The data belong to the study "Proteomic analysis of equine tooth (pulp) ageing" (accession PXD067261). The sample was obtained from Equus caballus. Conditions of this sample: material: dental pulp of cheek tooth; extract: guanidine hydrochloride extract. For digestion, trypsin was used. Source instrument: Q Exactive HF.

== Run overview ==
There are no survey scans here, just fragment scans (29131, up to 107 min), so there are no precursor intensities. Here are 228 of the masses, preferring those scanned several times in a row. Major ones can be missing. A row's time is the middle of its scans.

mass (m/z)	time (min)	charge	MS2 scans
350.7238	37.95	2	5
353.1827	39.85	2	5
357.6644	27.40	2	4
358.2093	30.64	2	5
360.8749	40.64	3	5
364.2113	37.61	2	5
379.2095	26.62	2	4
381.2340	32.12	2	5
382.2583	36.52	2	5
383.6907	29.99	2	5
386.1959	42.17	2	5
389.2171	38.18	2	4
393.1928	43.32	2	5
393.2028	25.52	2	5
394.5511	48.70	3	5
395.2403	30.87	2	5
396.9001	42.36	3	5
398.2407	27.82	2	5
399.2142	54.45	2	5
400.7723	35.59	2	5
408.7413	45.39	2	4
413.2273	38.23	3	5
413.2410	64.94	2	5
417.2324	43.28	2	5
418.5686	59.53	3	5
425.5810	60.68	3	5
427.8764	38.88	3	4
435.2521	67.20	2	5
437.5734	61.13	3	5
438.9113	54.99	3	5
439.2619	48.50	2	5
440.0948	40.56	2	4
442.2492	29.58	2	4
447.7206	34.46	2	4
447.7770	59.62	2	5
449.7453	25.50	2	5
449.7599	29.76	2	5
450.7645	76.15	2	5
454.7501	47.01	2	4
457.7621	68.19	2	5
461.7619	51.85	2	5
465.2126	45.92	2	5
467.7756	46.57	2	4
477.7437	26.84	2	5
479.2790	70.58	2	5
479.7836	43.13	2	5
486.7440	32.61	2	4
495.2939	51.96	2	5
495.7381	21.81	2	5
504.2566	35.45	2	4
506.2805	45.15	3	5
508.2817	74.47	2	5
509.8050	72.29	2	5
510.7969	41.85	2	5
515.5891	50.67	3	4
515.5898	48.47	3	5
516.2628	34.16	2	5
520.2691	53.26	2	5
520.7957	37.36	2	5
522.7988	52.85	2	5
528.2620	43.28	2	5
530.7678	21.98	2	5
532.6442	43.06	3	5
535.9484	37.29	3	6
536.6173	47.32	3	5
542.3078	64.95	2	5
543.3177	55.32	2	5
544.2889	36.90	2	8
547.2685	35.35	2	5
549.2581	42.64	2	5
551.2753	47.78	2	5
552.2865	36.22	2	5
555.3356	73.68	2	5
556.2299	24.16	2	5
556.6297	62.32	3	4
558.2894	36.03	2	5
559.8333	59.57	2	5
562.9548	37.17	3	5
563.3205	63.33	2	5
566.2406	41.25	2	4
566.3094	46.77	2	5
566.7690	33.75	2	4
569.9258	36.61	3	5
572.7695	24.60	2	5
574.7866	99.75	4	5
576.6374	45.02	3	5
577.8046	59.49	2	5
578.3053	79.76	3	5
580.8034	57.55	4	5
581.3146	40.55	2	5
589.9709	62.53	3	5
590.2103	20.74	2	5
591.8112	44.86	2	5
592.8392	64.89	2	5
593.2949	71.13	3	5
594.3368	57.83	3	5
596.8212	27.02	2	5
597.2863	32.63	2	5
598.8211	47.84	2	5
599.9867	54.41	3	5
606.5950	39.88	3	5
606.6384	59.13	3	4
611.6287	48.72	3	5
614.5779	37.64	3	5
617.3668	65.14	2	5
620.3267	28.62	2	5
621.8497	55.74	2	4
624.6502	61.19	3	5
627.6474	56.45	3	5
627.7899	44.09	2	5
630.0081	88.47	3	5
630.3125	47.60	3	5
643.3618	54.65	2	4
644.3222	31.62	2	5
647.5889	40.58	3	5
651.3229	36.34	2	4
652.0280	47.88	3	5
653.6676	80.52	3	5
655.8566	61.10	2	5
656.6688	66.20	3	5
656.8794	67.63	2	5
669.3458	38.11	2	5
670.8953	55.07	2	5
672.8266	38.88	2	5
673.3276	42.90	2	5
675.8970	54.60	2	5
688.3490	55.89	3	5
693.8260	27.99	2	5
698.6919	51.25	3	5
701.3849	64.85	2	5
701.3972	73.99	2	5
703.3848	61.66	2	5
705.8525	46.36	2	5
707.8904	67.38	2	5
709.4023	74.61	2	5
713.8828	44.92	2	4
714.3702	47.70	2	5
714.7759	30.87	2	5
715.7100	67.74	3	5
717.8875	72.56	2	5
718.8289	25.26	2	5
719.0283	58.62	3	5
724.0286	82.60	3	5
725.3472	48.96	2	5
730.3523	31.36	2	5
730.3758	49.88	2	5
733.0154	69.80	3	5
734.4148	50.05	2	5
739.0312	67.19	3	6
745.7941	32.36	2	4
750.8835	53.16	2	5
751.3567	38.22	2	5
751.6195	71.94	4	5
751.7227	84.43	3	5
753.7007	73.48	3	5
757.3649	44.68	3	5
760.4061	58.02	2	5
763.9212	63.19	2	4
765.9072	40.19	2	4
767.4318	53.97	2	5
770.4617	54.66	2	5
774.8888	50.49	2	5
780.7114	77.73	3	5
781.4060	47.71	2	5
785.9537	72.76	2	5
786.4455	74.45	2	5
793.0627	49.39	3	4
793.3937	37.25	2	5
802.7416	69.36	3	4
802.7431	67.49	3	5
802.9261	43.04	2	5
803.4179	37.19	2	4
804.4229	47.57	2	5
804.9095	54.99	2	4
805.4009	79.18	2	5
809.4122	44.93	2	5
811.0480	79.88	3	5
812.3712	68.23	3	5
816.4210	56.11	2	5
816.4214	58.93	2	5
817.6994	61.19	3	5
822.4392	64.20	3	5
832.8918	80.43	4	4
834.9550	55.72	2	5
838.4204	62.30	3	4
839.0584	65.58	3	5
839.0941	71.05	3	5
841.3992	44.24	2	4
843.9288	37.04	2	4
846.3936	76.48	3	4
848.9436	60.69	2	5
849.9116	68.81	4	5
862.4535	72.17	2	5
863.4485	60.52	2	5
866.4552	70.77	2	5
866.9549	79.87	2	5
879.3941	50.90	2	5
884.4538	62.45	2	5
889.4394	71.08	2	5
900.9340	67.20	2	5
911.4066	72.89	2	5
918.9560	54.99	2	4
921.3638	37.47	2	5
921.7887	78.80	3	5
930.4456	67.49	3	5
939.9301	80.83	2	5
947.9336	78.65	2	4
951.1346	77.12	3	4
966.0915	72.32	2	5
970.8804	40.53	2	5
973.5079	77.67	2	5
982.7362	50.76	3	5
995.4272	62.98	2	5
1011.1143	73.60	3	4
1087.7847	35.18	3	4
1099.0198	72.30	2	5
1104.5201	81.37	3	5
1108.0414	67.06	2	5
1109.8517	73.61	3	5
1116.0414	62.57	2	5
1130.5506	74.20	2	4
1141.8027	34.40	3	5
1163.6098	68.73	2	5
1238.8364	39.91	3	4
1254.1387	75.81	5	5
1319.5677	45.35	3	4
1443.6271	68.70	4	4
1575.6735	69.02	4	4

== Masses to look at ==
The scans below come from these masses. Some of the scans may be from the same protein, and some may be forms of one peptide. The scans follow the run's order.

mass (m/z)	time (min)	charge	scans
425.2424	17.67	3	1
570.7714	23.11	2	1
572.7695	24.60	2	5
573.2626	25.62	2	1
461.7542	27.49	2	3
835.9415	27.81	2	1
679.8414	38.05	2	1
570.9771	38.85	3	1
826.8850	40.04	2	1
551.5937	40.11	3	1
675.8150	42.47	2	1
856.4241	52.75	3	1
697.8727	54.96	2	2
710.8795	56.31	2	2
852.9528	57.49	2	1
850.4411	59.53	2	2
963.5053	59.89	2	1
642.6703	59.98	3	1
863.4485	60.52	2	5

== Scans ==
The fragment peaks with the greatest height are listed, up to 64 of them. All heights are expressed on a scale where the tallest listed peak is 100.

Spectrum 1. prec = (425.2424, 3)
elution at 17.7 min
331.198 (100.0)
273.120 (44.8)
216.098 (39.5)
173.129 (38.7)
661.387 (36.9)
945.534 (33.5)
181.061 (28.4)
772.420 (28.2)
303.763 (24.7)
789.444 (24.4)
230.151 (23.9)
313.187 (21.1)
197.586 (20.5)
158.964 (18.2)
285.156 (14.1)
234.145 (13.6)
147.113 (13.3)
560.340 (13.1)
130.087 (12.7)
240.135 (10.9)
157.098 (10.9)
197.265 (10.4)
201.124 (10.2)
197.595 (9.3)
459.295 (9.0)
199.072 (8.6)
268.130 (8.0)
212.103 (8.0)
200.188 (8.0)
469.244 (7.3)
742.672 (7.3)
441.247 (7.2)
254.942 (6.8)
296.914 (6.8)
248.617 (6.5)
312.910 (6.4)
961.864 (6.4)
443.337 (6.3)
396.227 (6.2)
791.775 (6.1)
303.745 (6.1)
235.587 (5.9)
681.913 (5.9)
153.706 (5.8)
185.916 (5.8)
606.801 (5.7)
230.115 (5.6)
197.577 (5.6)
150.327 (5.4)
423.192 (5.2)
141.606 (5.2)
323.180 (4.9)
Fragment ions:
147.113	y1
234.145	y2
331.198	y3
459.295	y4
230.151	y4++
560.340	y5
661.387	y6
789.444	y7
945.534	y9
201.124	b2
130.087	y1-NH3
313.187	y3-H2O
157.098	y3-H2O++
772.420	y7-NH3
173.129	a2
212.103	internal-QT-H2O
216.098	internal-SQ
230.115	internal-QT
273.120	internal-SQG
285.156	internal-QGV
Top hit: ISQGVQTTKPSK [99%]

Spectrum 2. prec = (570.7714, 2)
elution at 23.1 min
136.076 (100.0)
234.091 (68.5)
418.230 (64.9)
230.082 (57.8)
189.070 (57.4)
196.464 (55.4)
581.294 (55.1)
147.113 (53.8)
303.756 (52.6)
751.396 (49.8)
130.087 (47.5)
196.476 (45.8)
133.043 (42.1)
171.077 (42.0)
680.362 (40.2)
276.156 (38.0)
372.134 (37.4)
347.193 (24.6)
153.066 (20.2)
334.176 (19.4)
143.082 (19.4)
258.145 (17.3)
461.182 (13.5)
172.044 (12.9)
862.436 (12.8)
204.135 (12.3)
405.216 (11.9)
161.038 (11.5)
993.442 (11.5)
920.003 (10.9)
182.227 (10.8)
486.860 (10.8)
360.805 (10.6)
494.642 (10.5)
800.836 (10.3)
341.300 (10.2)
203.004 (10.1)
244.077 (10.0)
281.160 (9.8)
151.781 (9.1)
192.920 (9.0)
Fragment ions:
147.113	y1
276.156	y2
347.193	y3
418.230	y4
581.294	y5
680.362	y6
751.396	y7
461.182	b4
130.087	y1-NH3
258.145	y2-H2O
862.436	y8-NH3
244.077	b2-H2O
372.134	b3-H2O
133.043	a1
234.091	a2
143.082	internal-AA
334.176	internal-AVY
405.216	internal-AVYA
136.076	Imm-Y
Top hit: C(+57.02)TQAVYAAEK [99%]

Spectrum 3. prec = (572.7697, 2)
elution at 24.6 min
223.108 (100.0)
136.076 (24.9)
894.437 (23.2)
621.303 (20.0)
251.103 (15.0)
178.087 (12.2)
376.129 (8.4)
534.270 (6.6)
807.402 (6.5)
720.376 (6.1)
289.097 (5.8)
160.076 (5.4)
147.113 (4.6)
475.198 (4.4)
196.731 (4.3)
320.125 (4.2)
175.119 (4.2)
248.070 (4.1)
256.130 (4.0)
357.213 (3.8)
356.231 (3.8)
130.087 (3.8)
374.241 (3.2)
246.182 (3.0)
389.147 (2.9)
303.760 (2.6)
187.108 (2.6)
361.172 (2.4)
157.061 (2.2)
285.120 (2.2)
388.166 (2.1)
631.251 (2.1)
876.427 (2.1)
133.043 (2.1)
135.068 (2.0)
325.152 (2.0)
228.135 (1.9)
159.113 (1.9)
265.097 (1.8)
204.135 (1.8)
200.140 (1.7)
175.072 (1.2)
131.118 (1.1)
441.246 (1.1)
Fragment ions:
147.113	y1
246.182	y2
374.241	y3
534.270	y4
621.303	y5
720.376	y6
807.402	y7
894.437	y8
251.103	b2
130.087	y1-NH3
356.231	y3-H2O
357.213	y3-NH3
876.427	y8-H2O
320.125	b3-H2O
223.108	a2
157.061	internal-SS-H2O
159.113	internal-SV-CO
175.072	internal-SS
187.108	internal-SV
200.140	internal-QV-CO
228.135	internal-QV
248.070	internal-SC(+57.02)
289.097	internal-C(+57.02)Q
361.172	internal-SSVS
376.129	internal-SC(+57.02)Q
388.166	internal-C(+57.02)QV
475.198	internal-VSC(+57.02)Q
133.043	Imm-C(cam)
136.076	Imm-Y
Top hit: SYSSVSC(+57.02)QVK [99%]

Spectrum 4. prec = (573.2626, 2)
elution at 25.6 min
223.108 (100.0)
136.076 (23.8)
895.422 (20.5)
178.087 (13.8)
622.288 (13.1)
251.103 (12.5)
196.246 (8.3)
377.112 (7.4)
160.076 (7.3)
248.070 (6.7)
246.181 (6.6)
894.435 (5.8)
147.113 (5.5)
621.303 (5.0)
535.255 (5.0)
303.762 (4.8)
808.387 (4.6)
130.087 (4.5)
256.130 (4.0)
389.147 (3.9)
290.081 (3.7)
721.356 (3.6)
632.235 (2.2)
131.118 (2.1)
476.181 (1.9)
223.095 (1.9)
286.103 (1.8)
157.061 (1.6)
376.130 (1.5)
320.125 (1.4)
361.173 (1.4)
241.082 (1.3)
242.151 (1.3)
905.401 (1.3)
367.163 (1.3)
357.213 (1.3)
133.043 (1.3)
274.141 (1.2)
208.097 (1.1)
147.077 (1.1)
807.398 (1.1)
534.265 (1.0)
Compared with scan 3, the neutral mass is about 0.99 Da heavier. Shared peaks include that scan's b2, y1 and y2. Moved by the same mass: scan 3's y4 to 535.255, y5 to 622.288, y6 to 721.356, y7 to 808.387, y8 to 895.422.
Fragment ions:
147.113	y1
246.181	y2
535.255	y4
622.288	y5
721.356	y6
808.387	y7
895.422	y8
251.103	b2
130.087	y1-NH3
357.213	y3-H2O
320.125	b3-H2O
223.108	a2
248.070	internal-SC(+57.02)
256.130	internal-SSV-H2O
274.141	internal-SSV
290.081	internal-C(+57.02)Q(+0.98)
361.173	internal-SSVS
377.112	internal-SC(+57.02)Q(+0.98)
389.147	internal-C(+57.02)Q(+0.98)V
476.181	internal-VSC(+57.02)Q(+0.98)
133.043	Imm-C(cam)
136.076	Imm-Y
Top hit: SYSSVSC(+57.02)Q(+0.98)VK [98%]

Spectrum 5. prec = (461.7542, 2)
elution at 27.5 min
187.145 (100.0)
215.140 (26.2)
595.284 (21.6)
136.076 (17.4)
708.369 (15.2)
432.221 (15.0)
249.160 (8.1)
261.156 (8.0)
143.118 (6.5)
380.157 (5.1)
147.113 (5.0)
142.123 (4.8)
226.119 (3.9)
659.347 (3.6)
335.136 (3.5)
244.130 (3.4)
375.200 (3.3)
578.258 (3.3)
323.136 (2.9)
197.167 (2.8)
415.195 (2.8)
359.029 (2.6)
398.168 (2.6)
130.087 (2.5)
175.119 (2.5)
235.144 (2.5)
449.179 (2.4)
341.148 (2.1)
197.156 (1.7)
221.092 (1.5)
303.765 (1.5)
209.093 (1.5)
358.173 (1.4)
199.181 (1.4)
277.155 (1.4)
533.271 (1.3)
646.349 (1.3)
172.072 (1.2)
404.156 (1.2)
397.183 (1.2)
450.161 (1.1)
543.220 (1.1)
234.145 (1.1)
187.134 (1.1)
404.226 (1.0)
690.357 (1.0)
Fragment ions:
147.113	y1
261.156	y2
375.200	y3
432.221	y4
595.284	y5
708.369	y6
215.140	b2
130.087	y1-NH3
244.130	y2-NH3
358.173	y3-NH3
415.195	y4-NH3
578.258	y5-NH3
187.145	a2
172.072	internal-GN
221.092	internal-YG
249.160	internal-IY-CO
277.155	internal-IY
335.136	internal-YGN
449.179	internal-YGNN
136.076	Imm-Y
Top hit: TLIYGNNK [99%]

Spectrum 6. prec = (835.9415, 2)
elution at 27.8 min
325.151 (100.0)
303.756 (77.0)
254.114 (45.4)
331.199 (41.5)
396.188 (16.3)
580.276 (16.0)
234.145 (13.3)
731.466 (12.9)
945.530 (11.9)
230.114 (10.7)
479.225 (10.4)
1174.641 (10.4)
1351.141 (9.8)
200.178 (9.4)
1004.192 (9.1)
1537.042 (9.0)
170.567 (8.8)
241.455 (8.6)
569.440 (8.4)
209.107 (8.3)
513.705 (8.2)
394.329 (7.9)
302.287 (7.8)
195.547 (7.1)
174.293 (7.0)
Fragment ions:
234.145	y2
331.199	y3
945.530	y9
1174.641	y11
254.114	b3
325.151	b4
396.188	b5
479.225	b6-H2O
580.276	b7-H2O
230.114	internal-TQ
Top hit: VN(-17.03)GAATTQGVQTTKPSK [40%]; alternatively none of these [60%]

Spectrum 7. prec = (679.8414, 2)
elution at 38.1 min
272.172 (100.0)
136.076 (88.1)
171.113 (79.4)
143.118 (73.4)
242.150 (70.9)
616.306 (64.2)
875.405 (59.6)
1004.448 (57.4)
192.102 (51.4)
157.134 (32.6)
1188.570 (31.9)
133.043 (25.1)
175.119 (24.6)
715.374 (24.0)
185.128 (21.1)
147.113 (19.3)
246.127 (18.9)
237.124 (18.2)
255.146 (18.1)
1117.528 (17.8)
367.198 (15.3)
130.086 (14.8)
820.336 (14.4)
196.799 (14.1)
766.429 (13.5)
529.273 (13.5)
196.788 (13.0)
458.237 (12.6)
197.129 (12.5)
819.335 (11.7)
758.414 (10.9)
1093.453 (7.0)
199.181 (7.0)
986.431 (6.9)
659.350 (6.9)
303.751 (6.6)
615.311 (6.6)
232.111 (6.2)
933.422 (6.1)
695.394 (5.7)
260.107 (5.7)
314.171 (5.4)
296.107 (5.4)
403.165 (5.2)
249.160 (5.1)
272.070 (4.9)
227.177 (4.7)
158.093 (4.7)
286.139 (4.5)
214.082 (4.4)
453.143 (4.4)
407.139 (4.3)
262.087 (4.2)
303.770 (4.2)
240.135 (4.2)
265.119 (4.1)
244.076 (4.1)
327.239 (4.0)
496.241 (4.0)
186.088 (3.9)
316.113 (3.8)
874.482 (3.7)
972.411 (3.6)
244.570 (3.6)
Fragment ions:
175.119	y1
272.172	y2
458.237	y4
529.273	y5
616.306	y6
715.374	y7
875.405	y8
1004.448	y9
1117.528	y10
1188.570	y11
171.113	b2
242.150	b3
158.093	y1-NH3
255.146	y2-NH3
986.431	y9-H2O
143.118	a2
157.134	internal-AL-CO
185.128	internal-AL
232.111	internal-C(+57.02)V-CO
260.107	internal-C(+57.02)V
314.171	internal-ALE
403.165	internal-LEC(+57.02)
133.043	Imm-C(cam)
Top hit: AVALEC(+57.02)VSAGEPR [99%]

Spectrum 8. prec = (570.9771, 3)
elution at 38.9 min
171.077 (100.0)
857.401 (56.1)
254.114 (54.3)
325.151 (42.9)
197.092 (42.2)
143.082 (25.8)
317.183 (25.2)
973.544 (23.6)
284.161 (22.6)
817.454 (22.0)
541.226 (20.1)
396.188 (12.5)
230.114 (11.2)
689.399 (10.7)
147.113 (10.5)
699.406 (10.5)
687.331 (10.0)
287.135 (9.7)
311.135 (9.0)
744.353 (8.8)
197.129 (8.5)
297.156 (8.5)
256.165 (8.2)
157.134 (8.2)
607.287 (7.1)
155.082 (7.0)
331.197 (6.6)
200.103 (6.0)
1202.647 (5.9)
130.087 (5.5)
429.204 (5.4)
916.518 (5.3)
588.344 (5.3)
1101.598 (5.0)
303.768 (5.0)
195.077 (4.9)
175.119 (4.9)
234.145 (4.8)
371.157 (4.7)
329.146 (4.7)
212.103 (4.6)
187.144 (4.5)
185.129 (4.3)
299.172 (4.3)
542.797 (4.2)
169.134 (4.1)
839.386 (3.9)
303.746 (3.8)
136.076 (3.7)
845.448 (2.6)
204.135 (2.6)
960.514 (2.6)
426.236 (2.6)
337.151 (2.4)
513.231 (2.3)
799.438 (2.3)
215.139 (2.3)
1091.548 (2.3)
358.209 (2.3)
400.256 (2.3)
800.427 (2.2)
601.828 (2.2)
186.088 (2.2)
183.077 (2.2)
Fragment ions:
147.113	y1
234.145	y2
331.197	y3
588.344	y5
689.399	y6
817.454	y7
916.518	y8
973.544	y9
1101.598	y10
1202.647	y11
601.828	y11++
197.092	b2
254.114	b3
325.151	b4
396.188	b5
130.087	y1-NH3
799.438	y7-H2O
800.427	y7-NH3
542.797	y10-NH3++
297.156	a4
200.103	internal-GAA
256.165	internal-AAI
287.135	internal-TQG
Top hit: VN(-17.03)GAAITQGVQTTRPSK [75%]; alternatively none of these [25%]

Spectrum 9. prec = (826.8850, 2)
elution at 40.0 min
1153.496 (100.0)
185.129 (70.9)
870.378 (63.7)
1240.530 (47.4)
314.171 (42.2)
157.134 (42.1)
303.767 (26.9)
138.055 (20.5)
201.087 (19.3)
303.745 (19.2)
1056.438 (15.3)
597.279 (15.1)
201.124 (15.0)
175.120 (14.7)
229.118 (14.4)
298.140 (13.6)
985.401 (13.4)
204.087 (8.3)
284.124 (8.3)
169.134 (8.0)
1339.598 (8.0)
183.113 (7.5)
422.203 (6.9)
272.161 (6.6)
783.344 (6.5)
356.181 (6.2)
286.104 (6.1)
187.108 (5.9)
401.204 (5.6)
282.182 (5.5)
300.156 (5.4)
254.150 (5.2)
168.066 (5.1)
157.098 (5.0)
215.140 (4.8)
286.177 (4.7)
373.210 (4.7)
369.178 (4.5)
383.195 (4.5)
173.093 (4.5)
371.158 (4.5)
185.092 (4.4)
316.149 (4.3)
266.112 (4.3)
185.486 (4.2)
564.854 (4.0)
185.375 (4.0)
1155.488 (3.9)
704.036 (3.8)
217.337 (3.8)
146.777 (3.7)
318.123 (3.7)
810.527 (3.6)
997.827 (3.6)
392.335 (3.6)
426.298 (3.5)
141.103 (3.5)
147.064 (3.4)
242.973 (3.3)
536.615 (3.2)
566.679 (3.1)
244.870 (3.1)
Fragment ions:
175.120	y1
597.279	y4
783.344	y6
870.378	y7
985.401	y8
1056.438	y9
1153.496	y10
1240.530	y11
1339.598	y12
185.129	b2
314.171	b3
318.123	y2-NH3
157.134	a2
286.177	a3
157.098	internal-SP-CO
173.093	internal-AE-CO
185.092	internal-SP
187.108	internal-VS
201.087	internal-AE
201.124	internal-EV-CO
229.118	internal-EV
284.124	internal-PAD
298.140	internal-EVS-H2O
300.156	internal-AEV
316.149	internal-EVS
371.158	internal-SPAD
Top hit: LAEVSPADSGEYVC(+57.02)R [99%]

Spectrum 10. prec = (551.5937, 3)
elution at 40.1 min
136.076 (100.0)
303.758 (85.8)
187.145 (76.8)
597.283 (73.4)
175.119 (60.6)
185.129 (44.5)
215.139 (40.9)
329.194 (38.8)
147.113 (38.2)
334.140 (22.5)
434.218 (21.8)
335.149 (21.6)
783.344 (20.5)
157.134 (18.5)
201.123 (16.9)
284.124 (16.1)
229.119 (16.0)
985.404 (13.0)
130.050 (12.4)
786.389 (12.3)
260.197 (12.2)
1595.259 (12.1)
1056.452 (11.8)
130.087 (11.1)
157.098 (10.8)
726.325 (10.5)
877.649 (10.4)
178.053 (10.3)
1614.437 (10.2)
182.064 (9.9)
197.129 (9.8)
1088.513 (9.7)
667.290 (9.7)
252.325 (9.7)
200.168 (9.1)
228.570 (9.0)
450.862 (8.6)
Same neutral mass as scan 9, at another charge and at about the same time. The peaks in common include that scan's b2, y1, y4, y6, y8 and y9.
Fragment ions:
175.119	y1
335.149	y2
434.218	y3
597.283	y4
726.325	y5
783.344	y6
985.404	y8
1056.452	y9
185.129	b2
157.134	a2
201.123	internal-EV-CO
229.119	internal-EV
284.124	internal-PAD
136.076	Imm-Y
Top hit: LAEVSPADSGEYVC(+57.02)R [99%]

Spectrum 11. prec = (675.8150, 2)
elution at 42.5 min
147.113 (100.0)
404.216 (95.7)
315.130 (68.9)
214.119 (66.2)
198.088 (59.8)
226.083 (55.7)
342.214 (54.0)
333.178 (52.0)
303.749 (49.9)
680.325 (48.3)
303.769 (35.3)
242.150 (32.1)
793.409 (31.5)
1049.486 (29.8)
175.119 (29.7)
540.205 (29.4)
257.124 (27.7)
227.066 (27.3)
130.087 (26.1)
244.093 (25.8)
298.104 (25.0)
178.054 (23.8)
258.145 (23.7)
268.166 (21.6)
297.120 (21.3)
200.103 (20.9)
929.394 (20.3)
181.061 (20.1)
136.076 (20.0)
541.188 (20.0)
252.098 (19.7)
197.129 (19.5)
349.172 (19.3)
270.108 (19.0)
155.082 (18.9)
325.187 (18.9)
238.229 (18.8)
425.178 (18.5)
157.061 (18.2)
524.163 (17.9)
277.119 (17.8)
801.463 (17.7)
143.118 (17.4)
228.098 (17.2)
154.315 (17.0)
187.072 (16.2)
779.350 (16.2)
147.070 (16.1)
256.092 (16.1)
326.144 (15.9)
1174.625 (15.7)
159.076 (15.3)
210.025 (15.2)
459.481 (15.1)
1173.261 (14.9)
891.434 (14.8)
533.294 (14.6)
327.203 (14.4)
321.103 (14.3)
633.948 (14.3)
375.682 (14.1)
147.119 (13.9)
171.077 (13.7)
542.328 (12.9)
Fragment ions:
147.113	y1
333.178	y3
404.216	y4
680.325	y6
793.409	y7
244.093	b2
315.130	b3
130.087	y1-NH3
258.145	y2-H2O
226.083	b2-H2O
227.066	b2-NH3
297.120	b3-H2O
298.104	b3-NH3
425.178	b4-H2O
540.205	b5-H2O
541.188	b5-NH3
929.394	b8-H2O
159.076	internal-DA-CO
187.072	internal-DA
200.103	internal-AQ
277.119	internal-FE
Top hit: QDAQDLFEAGEK [99%]

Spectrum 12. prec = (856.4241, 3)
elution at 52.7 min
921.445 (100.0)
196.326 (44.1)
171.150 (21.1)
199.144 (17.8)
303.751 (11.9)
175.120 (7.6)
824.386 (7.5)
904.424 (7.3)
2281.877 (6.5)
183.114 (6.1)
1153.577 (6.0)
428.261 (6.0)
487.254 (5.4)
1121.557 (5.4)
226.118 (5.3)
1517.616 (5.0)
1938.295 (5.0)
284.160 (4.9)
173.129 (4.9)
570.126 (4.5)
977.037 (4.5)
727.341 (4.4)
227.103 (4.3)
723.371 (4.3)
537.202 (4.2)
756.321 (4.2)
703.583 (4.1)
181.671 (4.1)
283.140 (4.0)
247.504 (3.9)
Fragment ions:
175.120	y1
727.341	y7
824.386	y8
921.445	y9
1121.557	y11
199.144	b2
904.424	y9-NH3
171.150	a2
227.103	internal-PE
Top hit: VVGGSGPEQEASFTVTVPPSAGSSYR at M+1 [60%]; alternatively none of these [40%]

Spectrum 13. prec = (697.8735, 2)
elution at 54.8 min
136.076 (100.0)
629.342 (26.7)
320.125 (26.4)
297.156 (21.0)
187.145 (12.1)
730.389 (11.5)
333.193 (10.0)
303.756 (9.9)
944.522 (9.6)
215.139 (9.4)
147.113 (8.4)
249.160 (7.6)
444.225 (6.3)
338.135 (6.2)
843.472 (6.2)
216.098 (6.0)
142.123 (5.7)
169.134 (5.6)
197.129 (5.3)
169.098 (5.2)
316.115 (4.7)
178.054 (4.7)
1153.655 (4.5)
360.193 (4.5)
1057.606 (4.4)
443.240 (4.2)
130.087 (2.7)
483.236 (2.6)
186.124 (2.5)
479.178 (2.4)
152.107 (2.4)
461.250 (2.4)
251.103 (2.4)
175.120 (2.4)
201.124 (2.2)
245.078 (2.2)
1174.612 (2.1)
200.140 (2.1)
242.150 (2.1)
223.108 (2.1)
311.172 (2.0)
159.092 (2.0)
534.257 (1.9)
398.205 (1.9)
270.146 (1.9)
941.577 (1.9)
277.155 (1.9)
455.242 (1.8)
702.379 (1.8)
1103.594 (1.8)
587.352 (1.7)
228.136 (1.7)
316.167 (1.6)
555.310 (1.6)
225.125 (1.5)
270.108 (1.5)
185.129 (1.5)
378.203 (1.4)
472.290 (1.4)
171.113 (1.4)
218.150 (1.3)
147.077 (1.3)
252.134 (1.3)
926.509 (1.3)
Fragment ions:
147.113	y1
333.193	y2
461.250	y3
629.342	y5
730.389	y6
843.472	y7
944.522	y8
1057.606	y9
338.135	b3
130.087	y1-NH3
316.167	y2-NH3
443.240	y3-H2O
444.225	y3-NH3
926.509	y8-H2O
320.125	b3-H2O
534.257	b5-H2O
147.077	a2
169.098	internal-PA
187.145	internal-LT-CO
197.129	internal-LT-H2O
215.139	internal-LT
223.108	internal-SY-CO
249.160	internal-YL-CO
251.103	internal-SY
252.134	internal-TPA-H2O
270.146	internal-TPA
277.155	internal-YL
297.156	internal-PAQ
360.193	internal-YLT-H2O
378.203	internal-YLT
398.205	internal-TPAQ
483.236	internal-PAQW
136.076	Imm-Y
159.092	Imm-W
Top hit: SSYLTLTPAQWK [99%]

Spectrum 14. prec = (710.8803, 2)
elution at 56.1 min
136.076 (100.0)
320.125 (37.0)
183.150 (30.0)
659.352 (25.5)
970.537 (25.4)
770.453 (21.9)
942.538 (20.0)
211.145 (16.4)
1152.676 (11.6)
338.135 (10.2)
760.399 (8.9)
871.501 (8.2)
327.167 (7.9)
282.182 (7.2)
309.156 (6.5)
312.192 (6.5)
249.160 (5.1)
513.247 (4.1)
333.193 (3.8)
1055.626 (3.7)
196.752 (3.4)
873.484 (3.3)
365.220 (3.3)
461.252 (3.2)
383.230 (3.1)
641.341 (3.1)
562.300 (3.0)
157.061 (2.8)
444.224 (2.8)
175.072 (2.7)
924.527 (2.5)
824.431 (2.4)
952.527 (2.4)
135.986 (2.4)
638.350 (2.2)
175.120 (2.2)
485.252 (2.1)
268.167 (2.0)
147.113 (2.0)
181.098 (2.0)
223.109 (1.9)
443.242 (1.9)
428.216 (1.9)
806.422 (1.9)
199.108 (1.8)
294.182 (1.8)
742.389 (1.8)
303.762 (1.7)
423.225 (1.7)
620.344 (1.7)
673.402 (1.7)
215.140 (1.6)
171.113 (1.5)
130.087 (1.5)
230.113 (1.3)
Fragment ions:
147.113	y1
333.193	y2
461.252	y3
562.300	y4
659.352	y5
760.399	y6
873.484	y7
970.537	y8
175.072	b2
338.135	b3
130.087	y1-NH3
443.242	y3-H2O
444.224	y3-NH3
641.341	y5-H2O
742.389	y6-H2O
952.527	y8-H2O
157.061	b2-H2O
320.125	b3-H2O
171.113	internal-TP-CO
181.098	internal-TP-H2O
183.150	internal-LP-CO
199.108	internal-TP
211.145	internal-LP
215.140	internal-LT
230.113	internal-TQ
294.182	internal-PLT-H2O
309.156	internal-PTQ-H2O
312.192	internal-PLT
327.167	internal-PTQ
428.216	internal-TPTQ
513.247	internal-PTQW
638.350	internal-PLTPTQ
136.076	Imm-Y
Top hit: SSYLPLTPTQWK [99%]

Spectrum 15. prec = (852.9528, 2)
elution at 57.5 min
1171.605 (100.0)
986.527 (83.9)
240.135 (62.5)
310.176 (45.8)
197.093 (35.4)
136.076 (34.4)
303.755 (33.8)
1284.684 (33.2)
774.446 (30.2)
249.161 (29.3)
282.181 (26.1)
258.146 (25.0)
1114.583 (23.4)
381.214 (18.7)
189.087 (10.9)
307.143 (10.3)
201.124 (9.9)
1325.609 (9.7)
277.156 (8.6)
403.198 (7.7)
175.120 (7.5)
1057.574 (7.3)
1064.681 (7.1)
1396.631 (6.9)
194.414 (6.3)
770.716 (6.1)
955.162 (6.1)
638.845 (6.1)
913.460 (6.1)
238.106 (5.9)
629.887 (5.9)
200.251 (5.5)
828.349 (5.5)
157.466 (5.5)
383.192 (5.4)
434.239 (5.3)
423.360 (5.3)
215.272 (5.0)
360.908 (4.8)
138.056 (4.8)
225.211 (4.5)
Fragment ions:
175.120	y1
774.446	y8
986.527	y10
1057.574	y11
1114.583	y12
1171.605	y13
1284.684	y14
258.146	b3
240.135	b3-H2O
403.198	b4-H2O
201.124	internal-SI
249.161	internal-IY-CO
277.156	internal-IY
383.192	internal-APDV
136.076	Imm-Y
Top hit: GSIYIGGAPDVATLTGGR [90%]

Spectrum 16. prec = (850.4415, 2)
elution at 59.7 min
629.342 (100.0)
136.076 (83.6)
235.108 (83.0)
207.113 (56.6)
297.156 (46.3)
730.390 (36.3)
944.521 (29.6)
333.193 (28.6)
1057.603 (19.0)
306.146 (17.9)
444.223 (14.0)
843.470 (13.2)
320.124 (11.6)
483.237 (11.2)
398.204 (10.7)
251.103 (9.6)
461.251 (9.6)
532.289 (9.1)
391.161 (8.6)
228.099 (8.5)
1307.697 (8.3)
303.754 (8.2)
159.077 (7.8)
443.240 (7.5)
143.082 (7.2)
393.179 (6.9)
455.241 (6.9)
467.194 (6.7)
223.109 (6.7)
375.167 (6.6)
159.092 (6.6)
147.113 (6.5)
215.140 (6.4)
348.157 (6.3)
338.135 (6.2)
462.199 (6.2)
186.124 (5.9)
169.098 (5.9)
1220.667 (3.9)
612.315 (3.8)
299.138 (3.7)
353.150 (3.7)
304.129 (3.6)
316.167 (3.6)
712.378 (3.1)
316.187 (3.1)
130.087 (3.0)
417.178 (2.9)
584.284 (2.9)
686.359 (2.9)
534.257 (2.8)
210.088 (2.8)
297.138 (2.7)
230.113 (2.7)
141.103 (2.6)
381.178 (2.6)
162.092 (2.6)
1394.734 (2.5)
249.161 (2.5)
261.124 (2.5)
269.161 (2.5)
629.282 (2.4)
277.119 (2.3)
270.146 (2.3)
Against scan 13, the neutral mass is about 305.14 Da heavier. The peaks in common include that scan's y1, y2, y3, y5, y6, y7, y8 and y9.
Fragment ions:
147.113	y1
333.193	y2
461.251	y3
532.289	y4
629.342	y5
730.390	y6
843.470	y7
944.521	y8
1057.603	y9
1220.667	y10
1307.697	y11
1394.734	y12
235.108	b2
306.146	b3
393.179	b4
130.087	y1-NH3
316.167	y2-NH3
443.240	y3-H2O
444.223	y3-NH3
612.315	y5-NH3
712.378	y6-H2O
375.167	b4-H2O
462.199	b5-H2O
207.113	a2
141.103	internal-PA-CO
143.082	internal-AA
159.077	internal-AS
169.098	internal-PA
215.140	internal-LT
223.109	internal-SY-CO
230.113	internal-AAS
251.103	internal-SY
270.146	internal-TPA
297.156	internal-PAQ
316.187	internal-TLT
320.124	internal-SSY-H2O
338.135	internal-SSY
398.204	internal-TPAQ
483.237	internal-PAQW
136.076	Imm-Y
159.092	Imm-W
Top hit: YAASSYLTLTPAQWK [99%]

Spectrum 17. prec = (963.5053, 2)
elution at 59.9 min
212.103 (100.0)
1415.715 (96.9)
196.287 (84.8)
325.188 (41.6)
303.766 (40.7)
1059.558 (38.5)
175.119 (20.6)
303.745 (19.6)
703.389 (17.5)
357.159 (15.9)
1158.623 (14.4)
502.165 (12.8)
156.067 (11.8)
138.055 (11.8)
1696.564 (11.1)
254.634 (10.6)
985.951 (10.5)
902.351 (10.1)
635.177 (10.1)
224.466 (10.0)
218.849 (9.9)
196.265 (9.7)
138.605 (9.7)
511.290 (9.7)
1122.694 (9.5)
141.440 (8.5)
Fragment ions:
175.119	y1
703.389	y7
1059.558	y10
1158.623	y11
1415.715	y13
511.290	b5
325.188	internal-PNL
357.159	internal-PC(+57.02)V
Top hit: VSPNLPC(+57.02)VVQEGAVVMAR [90%]

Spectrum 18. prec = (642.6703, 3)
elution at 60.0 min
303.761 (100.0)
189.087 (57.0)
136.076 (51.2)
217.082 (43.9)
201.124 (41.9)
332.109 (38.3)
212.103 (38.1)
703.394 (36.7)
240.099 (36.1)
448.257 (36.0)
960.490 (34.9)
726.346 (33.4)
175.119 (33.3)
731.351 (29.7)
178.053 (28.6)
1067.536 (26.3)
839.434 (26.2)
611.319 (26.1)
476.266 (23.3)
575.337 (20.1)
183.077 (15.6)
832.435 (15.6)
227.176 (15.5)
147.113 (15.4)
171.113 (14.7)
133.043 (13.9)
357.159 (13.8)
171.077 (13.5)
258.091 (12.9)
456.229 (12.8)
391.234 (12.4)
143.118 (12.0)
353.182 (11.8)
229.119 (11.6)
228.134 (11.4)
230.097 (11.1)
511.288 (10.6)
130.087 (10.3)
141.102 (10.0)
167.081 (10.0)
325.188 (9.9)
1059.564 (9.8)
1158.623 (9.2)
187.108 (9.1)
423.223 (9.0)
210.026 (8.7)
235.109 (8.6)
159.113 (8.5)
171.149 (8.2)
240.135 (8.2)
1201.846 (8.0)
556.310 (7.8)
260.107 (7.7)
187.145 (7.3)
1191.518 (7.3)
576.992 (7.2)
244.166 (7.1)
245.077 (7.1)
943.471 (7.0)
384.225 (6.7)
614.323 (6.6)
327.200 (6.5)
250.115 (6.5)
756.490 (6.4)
The same neutral mass as scan 17, at another charge and at about the same time. The peaks in common include that scan's b5, y1, y7, y10 and y11.
Fragment ions:
175.119	y1
476.266	y4
575.337	y5
703.394	y7
832.435	y8
960.490	y9
1059.564	y10
1158.623	y11
187.108	b2
511.288	b5
943.471	y9-NH3
159.113	a2
133.043	Imm-C(cam)
Top hit: VSPNLPC(+57.02)VVQEGAVVMAR [99%]
Looks chimeric with: SEDLLDYGPFK [z=2] - y1 147.113, b2 217.082, b3 332.109, y3 391.234, y4 448.257, y5 611.319, y6 726.346, y7 839.434, y9 1067.536

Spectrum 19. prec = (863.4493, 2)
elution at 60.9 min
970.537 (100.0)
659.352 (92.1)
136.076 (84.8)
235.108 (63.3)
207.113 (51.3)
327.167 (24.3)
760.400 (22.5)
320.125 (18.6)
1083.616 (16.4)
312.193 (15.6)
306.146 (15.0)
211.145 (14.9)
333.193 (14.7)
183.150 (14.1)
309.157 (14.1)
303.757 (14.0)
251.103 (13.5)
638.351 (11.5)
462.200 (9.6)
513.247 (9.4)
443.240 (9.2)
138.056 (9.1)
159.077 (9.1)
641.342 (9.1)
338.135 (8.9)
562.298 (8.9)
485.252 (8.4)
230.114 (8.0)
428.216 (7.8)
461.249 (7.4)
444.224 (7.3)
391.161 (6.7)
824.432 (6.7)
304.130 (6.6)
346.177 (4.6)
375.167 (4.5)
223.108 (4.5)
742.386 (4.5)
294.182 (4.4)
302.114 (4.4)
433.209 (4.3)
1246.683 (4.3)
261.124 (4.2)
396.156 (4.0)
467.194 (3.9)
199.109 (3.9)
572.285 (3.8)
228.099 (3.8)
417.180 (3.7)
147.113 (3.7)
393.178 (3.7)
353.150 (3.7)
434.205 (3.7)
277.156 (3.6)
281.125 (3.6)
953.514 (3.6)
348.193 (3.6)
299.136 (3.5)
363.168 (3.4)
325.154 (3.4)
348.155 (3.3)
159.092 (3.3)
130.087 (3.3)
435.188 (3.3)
Relative to scan 14, the neutral mass is about 305.14 Da heavier. Recurring here: scan 14's y1, y2, y3, y4, y5, y6 and y8.
Fragment ions:
147.113	y1
333.193	y2
461.249	y3
562.298	y4
659.352	y5
760.400	y6
970.537	y8
1083.616	y9
1246.683	y10
235.108	b2
306.146	b3
393.178	b4
130.087	y1-NH3
443.240	y3-H2O
444.224	y3-NH3
641.342	y5-H2O
742.386	y6-H2O
953.514	y8-NH3
375.167	b4-H2O
462.200	b5-H2O
207.113	a2
159.077	internal-AS
183.150	internal-LP-CO
199.109	internal-TP
211.145	internal-LP
223.108	internal-SY-CO
230.114	internal-TQ
251.103	internal-SY
277.156	internal-YL
294.182	internal-PLT-H2O
309.157	internal-PTQ-H2O
312.193	internal-PLT
320.125	internal-SSY-H2O
327.167	internal-PTQ
338.135	internal-SSY
428.216	internal-TPTQ
513.247	internal-PTQW
638.351	internal-PLTPTQ
136.076	Imm-Y
159.092	Imm-W
Top hit: YAASSYLPLTPTQWK [99%]

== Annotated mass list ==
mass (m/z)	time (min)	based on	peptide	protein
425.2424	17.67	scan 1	ISQGVQTTKPSK	IGL
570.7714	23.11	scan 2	C(+57.02)TQAVYAAEK	CSRP1
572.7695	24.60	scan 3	SYSSVSC(+57.02)QVK	a variant or close relative of IGL
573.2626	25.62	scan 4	SYSSVSC(+57.02)Q(+0.98)VK	a variant or close relative of IGL
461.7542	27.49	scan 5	TLIYGNNK	a variant or close relative of IGL
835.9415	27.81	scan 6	VN(-17.03)GAATTQGVQTTKPSK (only a guess)	a variant or close relative of IGL, if the peptide is right
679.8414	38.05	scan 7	AVALEC(+57.02)VSAGEPR	HSPG2
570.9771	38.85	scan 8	VN(-17.03)GAAITQGVQTTRPSK (uncertain)	a variant or close relative of IGL, if the peptide is right
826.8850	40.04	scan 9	LAEVSPADSGEYVC(+57.02)R	HSPG2
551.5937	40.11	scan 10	LAEVSPADSGEYVC(+57.02)R	HSPG2
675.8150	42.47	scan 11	QDAQDLFEAGEK	ANXA4
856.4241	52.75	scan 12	VVGGSGPEQEASFTVTVPPSAGSSYR at M+1 (uncertain)	HSPG2, if the peptide is right
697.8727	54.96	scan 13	SSYLTLTPAQWK	IGL
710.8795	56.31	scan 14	SSYLPLTPTQWK	a variant or close relative of IGL
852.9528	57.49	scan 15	GSIYIGGAPDVATLTGGR	HSPG2
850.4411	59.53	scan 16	YAASSYLTLTPAQWK	IGL
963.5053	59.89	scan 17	VSPNLPC(+57.02)VVQEGAVVMAR	PYCR3
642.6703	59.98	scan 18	VSPNLPC(+57.02)VVQEGAVVMAR	PYCR3
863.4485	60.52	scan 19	YAASSYLPLTPTQWK	a variant or close relative of IGL

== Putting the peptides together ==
- Scans 1, 3, 4, 5, 13, 14, 16 and 19: 7 peptides of Immmunoglobulin lambda light chain variable region (IGL, A0A0A1E6L5) or of its close relatives. Scans 6 and 8 may belong here too.
- Scans 7, 9, 10 and 15: 3 peptides of Basement membrane-specific heparan sulfate proteoglycan core protein (HSPG2, F7C0I7). These scans cover residues 2104-2118, 3142-3154 and 4362-4379 of its 4423 residues. Scan 12 may belong here too.